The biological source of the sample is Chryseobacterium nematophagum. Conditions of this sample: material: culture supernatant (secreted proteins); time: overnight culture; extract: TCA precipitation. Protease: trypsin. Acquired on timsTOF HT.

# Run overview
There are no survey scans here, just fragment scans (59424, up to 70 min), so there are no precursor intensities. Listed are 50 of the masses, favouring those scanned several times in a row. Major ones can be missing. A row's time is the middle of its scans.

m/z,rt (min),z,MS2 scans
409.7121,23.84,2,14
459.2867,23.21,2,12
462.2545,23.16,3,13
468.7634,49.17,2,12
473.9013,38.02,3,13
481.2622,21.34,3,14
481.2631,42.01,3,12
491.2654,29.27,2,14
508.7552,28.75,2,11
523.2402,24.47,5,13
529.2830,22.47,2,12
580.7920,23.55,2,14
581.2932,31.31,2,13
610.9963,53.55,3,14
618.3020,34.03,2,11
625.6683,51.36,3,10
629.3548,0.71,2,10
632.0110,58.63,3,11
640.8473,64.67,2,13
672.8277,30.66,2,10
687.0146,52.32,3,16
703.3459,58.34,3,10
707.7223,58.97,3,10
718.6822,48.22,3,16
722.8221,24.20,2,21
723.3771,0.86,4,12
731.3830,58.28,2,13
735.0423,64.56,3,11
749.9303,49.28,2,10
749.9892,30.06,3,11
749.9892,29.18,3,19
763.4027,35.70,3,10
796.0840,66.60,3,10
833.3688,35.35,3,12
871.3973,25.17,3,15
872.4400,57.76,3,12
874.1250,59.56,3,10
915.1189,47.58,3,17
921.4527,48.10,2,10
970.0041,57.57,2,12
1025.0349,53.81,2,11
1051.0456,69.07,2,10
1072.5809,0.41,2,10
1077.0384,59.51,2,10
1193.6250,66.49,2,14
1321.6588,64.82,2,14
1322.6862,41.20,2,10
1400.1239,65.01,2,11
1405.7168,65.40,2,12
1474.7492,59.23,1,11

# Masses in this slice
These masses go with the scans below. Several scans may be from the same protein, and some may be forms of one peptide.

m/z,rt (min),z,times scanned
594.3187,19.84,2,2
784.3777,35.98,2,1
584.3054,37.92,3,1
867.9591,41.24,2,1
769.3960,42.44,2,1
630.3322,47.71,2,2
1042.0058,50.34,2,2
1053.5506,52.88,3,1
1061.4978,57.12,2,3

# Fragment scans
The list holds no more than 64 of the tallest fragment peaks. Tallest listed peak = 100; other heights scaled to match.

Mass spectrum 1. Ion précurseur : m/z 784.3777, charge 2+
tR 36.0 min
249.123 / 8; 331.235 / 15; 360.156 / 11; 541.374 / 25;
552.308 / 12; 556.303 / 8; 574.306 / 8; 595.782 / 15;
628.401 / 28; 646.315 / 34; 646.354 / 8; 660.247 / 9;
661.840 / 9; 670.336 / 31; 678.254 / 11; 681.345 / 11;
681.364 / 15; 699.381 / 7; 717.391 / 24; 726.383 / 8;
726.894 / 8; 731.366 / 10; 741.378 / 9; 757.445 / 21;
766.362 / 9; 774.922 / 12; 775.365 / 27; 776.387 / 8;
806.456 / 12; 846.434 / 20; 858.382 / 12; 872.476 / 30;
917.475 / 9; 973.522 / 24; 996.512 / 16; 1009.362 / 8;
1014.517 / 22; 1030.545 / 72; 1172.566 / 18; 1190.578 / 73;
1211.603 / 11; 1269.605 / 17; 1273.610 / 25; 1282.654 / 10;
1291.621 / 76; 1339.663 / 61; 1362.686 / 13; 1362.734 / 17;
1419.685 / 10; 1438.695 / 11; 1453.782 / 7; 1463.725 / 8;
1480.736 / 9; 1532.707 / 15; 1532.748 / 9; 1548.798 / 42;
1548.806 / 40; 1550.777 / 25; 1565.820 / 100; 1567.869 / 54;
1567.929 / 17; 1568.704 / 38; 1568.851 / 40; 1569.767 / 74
Rank 1: EFTC[Carbamidomethyl]GTDESPIAIK, 0.99
Peak annotations: 331.235 y3 | 541.374 y5 | 628.401 y6 | 757.445 y7 | 872.476 y8 | 973.522 y9 | 1030.545 y10 | 1190.578 y11 | 595.782 y11++ | 1291.621 y12 | 646.315 y12++ | 1438.695 y13 | 1172.566 y11-H2O | 1273.610 y12-H2O | 360.156 b3-H2O | 678.254 b6-H2O | 1009.362 b9-H2O | 249.123 a2 | 775.365 parent-H2O++

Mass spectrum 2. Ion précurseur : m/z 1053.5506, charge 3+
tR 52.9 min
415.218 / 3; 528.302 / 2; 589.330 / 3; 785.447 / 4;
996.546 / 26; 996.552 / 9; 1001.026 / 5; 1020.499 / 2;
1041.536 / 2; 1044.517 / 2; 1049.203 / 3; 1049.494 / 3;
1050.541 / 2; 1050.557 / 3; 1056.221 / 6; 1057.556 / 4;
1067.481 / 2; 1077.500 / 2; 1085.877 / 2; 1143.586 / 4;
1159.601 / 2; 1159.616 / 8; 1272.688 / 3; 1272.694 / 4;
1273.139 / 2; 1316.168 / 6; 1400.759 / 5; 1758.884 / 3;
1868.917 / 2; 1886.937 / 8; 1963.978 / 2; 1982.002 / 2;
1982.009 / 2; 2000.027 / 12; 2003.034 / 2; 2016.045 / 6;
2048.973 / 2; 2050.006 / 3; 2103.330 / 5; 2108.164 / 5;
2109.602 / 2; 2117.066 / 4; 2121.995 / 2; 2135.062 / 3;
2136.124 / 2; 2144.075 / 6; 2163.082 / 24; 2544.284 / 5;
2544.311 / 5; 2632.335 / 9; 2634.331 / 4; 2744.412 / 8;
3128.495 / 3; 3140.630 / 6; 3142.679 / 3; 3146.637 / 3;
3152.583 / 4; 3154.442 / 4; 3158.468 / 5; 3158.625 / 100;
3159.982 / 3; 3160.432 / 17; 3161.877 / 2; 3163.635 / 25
Rank 1: ISDVLSTNDVVGSKDEVQLYPNPVSDVLR, 0.90
Peak annotations: 589.330 y5 | 785.447 y7 | 996.546 y9 | 1159.616 y10 | 1272.694 y11 | 1400.759 y12 | 2016.045 y18 | 2544.284 y23 | 1316.168 y24++ | 2744.412 y25 | 415.218 b4 | 528.302 b5 | 1044.517 b10 | 1143.586 b11 | 1758.884 b17 | 1886.937 b18 | 2000.027 b19 | 2163.082 b20 | 1868.917 b18-H2O | 1982.009 b19-H2O | 3158.625 parent

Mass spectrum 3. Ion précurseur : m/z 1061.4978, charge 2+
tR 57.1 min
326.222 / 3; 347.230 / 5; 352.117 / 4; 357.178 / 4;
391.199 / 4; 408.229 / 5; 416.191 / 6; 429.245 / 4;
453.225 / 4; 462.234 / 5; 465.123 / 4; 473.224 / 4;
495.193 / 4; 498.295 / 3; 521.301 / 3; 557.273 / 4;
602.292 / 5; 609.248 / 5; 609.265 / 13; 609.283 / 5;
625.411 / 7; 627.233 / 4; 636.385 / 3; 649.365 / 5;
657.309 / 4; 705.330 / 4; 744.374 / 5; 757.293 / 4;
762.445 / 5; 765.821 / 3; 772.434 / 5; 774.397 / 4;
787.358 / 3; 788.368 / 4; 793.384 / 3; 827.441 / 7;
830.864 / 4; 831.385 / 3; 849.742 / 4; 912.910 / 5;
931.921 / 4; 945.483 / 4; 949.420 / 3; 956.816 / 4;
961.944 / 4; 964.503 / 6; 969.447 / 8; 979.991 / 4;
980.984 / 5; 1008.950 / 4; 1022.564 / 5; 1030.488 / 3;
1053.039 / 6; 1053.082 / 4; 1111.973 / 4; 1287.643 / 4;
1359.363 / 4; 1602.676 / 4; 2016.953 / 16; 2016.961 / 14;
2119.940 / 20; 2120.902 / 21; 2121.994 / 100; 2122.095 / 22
Rank 1: NALYM[Oxidation]TGDEFSDLGALFNK, 0.90
Peak annotations: 408.229 y3 | 521.301 y4 | 649.365 y6 | 762.445 y7 | 964.503 y9 | 830.864 y15++ | 462.234 b4 | 609.265 b5 | 391.199 y3-NH3

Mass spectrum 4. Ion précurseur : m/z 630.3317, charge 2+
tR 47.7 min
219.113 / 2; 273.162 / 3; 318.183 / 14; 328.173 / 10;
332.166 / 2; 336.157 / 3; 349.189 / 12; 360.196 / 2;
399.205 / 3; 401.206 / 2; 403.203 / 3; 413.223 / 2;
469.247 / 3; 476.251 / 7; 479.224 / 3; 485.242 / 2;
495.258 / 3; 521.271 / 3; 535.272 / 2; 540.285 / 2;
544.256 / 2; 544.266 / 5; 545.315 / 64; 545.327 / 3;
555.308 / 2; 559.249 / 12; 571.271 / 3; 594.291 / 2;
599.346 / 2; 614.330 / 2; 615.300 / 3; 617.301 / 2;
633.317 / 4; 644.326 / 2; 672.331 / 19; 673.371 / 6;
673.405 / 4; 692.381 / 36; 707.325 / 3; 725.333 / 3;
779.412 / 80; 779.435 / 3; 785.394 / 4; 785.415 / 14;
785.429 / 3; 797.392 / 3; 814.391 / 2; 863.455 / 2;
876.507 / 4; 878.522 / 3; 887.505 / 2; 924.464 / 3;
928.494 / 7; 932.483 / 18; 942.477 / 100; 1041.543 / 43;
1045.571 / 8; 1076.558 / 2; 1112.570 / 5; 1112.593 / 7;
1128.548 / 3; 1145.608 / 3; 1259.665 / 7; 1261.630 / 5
Rank 1: FAVYSFPVMAK, 0.99
Peak annotations: 349.189 y3 | 545.315 y5 | 273.162 y5++ | 692.381 y6 | 779.412 y7 | 942.477 y8 | 1041.543 y9 | 521.271 y9++ | 1112.570 y10 | 219.113 b2 | 318.183 b3 | 332.166 y3-NH3 | 924.464 y8-H2O | 399.205 internal PVMA

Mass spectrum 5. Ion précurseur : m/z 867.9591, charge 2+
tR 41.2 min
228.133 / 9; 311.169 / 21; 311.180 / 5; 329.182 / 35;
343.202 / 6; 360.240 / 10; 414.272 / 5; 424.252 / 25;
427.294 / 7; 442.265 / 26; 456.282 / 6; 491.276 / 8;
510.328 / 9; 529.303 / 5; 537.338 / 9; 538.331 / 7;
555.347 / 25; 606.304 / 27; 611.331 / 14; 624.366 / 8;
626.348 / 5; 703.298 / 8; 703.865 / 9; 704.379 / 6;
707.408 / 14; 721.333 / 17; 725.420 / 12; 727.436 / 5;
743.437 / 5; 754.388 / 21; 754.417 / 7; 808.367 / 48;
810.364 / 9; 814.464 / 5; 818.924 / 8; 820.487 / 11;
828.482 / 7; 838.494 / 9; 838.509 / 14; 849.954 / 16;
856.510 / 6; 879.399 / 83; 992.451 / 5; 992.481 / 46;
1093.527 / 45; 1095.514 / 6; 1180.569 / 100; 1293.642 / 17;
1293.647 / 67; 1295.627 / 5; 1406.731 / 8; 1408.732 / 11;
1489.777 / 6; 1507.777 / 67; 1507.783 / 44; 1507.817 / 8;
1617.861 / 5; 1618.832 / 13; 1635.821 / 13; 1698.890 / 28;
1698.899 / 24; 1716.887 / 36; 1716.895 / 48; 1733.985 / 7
Rank 1: VQTILSTLASDDMKGR, 0.99
Peak annotations: 360.240 y3 | 491.276 y4 | 606.304 y5 | 721.333 y6 | 808.367 y7 | 879.399 y8 | 992.481 y9 | 1093.527 y10 | 1180.569 y11 | 1293.647 y12 | 1406.731 y13 | 703.865 y13++ | 1507.777 y14 | 754.388 y14++ | 1635.821 y15 | 228.133 b2 | 329.182 b3 | 442.265 b4 | 555.347 b5 | 743.437 b7 | 856.510 b8 | 1489.777 y14-H2O | 1618.832 y15-NH3 | 311.169 b3-H2O | 424.252 b4-H2O | 537.338 b5-H2O | 538.331 b5-NH3 | 624.366 b6-H2O | 725.420 b7-H2O | 838.509 b8-H2O | 414.272 a4 | 456.282 internal QTIL

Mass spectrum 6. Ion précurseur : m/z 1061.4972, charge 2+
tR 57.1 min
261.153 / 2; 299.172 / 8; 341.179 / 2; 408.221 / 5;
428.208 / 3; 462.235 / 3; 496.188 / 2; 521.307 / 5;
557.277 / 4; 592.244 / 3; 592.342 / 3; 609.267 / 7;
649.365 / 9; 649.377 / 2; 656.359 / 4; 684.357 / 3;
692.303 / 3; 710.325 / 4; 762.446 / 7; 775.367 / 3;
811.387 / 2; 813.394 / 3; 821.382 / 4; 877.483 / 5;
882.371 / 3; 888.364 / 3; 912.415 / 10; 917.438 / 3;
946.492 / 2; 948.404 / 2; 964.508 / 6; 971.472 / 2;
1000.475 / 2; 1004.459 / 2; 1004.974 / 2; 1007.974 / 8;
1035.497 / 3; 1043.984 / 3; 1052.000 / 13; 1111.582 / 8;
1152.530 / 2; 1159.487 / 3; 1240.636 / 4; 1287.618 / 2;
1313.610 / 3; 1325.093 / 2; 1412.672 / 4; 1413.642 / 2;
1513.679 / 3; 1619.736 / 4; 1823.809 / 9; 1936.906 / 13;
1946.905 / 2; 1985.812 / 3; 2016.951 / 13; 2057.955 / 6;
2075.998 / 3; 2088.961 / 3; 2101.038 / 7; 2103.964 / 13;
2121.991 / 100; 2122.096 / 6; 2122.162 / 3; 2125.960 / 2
Same precursor as scan 3 and at about the same time. The peaks in common include that scan's b4, b5, y3, y4, y6, y7 and y9.
Rank 1: NALYM[Oxidation]TGDEFSDLGALFNK, 0.99
Peak annotations: 261.153 y2 | 408.221 y3 | 521.307 y4 | 592.342 y5 | 649.365 y6 | 762.446 y7 | 877.483 y8 | 964.508 y9 | 1111.582 y10 | 1240.636 y11 | 1412.672 y13 | 1823.809 y16 | 912.415 y16++ | 1936.906 y17 | 1004.459 y18++ | 299.172 b3 | 462.235 b4 | 609.267 b5 | 710.325 b6 | 882.371 b8 | 946.492 y9-H2O | 592.244 b5-NH3 | 692.303 b6-H2O | 2121.991 parent

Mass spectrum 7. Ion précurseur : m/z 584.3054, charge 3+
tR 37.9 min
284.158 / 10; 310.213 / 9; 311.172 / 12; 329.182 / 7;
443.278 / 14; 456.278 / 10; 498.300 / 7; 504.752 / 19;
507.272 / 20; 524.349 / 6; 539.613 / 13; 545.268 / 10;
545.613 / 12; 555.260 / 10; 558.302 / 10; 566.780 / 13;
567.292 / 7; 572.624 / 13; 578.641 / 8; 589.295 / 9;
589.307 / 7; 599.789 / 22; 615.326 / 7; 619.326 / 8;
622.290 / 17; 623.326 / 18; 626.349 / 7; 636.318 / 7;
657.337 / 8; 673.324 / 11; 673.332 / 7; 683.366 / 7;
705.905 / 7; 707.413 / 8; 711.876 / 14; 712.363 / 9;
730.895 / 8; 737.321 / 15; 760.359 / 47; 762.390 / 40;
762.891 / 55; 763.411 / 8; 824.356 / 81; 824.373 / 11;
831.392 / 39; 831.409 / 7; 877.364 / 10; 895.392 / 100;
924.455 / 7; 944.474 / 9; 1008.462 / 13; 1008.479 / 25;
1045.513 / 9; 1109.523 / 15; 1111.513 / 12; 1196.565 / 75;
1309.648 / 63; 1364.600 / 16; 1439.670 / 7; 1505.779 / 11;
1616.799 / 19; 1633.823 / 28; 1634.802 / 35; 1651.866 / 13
Against scan 5, the neutral mass is about 15.99 Da heavier. Shared peaks include that scan's b3. Moved by the same mass: that scan's y4 to 507.272, y5 to 622.290, y6 to 737.321, y7 to 824.356, y8 to 895.392.
Rank 1: VQTILSTLASDDM[Oxidation]KGR, 0.99
Peak annotations: 507.272 y4 | 622.290 y5 | 737.321 y6 | 824.356 y7 | 895.392 y8 | 1008.479 y9 | 504.752 y9++ | 1109.523 y10 | 555.260 y10++ | 1196.565 y11 | 1309.648 y12 | 711.876 y13++ | 762.390 y14++ | 329.182 b3 | 558.302 y5-CH4SO | 673.324 y6-CH4SO | 760.359 y7-CH4SO | 831.392 y8-CH4SO | 944.474 y9-CH4SO | 1505.779 y14-H2O | 1633.823 y15-H2O | 1634.802 y15-NH3 | 311.172 b3-H2O | 456.278 internal QTIL | 762.891 y14++ M+1

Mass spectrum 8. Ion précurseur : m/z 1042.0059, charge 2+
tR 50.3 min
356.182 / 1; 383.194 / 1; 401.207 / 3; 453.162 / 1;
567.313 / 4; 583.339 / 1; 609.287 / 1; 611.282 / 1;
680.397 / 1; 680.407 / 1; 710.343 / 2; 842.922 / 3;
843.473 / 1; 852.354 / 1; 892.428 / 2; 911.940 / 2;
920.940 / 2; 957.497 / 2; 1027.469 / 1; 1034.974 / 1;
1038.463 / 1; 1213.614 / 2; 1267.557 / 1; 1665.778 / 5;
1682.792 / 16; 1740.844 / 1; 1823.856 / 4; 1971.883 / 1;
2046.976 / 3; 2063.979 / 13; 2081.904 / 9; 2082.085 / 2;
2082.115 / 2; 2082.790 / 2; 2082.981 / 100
Rank 1: EIGTPENENAANYISSVFK, 0.90
Peak annotations: 567.313 y5 | 680.397 y6 | 843.473 y7 | 957.497 y8 | 1213.614 y11 | 1682.792 y15 | 892.428 y16++ | 920.940 y17++ | 401.207 b4 | 1665.778 y15-NH3 | 1823.856 y17-NH3 | 911.940 y17-H2O++ | 383.194 b4-H2O | 609.287 b6-H2O | 2082.981 parent

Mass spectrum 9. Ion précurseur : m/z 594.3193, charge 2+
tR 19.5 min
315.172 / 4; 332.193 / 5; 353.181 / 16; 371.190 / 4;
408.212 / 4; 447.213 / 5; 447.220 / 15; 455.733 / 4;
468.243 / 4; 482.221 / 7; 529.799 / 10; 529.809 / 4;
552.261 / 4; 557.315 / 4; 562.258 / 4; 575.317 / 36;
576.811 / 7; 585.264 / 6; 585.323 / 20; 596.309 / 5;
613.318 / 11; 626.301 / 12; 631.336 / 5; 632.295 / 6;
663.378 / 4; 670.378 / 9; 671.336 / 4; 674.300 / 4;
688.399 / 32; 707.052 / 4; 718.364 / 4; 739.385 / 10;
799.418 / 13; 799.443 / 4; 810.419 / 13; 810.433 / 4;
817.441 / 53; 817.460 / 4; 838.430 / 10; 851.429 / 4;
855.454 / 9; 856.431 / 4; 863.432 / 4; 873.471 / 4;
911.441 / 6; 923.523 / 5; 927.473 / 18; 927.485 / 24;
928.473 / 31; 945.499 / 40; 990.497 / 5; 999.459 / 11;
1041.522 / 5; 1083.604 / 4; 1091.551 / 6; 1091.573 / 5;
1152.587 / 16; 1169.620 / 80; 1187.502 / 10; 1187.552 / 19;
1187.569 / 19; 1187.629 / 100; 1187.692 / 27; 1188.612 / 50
Rank 1: ELQELKDQGK, 0.80; else EIQELKDQGK, 0.15
Peak annotations (best match): 332.193 y3 | 447.220 y4 | 575.317 y5 | 688.399 y6 | 817.441 y7 | 945.499 y8 | 529.799 y9++ | 371.190 b3 | 613.318 b5 | 1041.522 b9 | 927.485 y8-H2O | 928.473 y8-NH3 | 353.181 b3-H2O | 482.221 b4-H2O | 838.430 b7-H2O | 585.323 a5 | 1187.629 parent

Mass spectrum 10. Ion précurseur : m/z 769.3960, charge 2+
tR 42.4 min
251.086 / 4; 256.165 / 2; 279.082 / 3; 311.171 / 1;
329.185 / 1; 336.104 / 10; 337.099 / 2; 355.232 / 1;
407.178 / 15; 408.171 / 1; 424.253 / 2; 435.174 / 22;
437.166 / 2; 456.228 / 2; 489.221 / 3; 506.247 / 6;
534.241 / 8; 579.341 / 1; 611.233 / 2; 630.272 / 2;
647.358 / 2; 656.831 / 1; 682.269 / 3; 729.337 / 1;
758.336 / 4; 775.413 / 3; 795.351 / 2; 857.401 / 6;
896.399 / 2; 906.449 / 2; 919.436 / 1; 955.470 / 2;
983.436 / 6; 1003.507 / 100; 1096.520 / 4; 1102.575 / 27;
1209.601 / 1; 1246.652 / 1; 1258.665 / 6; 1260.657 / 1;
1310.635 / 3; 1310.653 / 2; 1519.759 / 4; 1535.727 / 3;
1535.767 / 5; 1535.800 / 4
Compared with scan 7, the neutral mass is about 213.12 Da lighter. The peaks in common include scan 7's b3. Moved by the same mass: scan 7's y7 to 611.233 (y5 here), y8 to 682.269 (y6 here), y9 to 795.351 (y7 here), y10 to 896.399 (y8 here), y11 to 983.436 (y9 here).
Rank 1: VQTILSTLASDDM[Oxidation]K, 0.90
Peak annotations: 611.233 y5 | 682.269 y6 | 795.351 y7 | 896.399 y8 | 983.436 y9 | 1096.520 y10 | 1209.601 y11 | 1310.653 y12 | 329.185 b3 | 919.436 y9-CH4SO | 1246.652 y12-CH4SO | 311.171 b3-H2O | 424.253 b4-H2O

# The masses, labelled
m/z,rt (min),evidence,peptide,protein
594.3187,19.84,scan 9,ELQELKDQGK (I or L uncertain),T9SS C-terminal target domain-containing protein (A0A3M7L5T4)
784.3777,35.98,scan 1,EFTC[Carbamidomethyl]GTDESPIAIK,T9SS C-terminal target domain-containing protein (A0A3M7L5T4)
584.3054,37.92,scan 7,VQTILSTLASDDM[Oxidation]KGR,Peptidase M28 (A0A3M7LE16)
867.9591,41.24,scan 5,VQTILSTLASDDMKGR,Peptidase M28 (A0A3M7LE16)
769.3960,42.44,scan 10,VQTILSTLASDDM[Oxidation]K,Peptidase M28 (A0A3M7LE16)
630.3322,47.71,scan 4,FAVYSFPVMAK,T9SS C-terminal target domain-containing protein (A0A3M7L5T4)
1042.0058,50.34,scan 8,EIGTPENENAANYISSVFK,Peptidase M28 (A0A3M7LE16)
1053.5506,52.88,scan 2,ISDVLSTNDVVGSKDEVQLYPNPVSDVLR,T9SS C-terminal target domain-containing protein (A0A3M7L5T4)
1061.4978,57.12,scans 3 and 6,NALYM[Oxidation]TGDEFSDLGALFNK,Peptidase M28 (A0A3M7LE16)

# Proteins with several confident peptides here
- Scans 1, 2, 4 and 9: 4 peptides of T9SS C-terminal target domain-containing protein (D1632_17430, A0A3M7L5T4). These scans cover residues 78-88, 154-177 and 881-909 of its 968 residues.
- Scans 3, 5, 6, 7, 8 and 10: 4 peptides of Peptidase M28 (D1632_03190, A0A3M7LE16). These scans cover residues 29-63 and 199-217 of its 310 residues.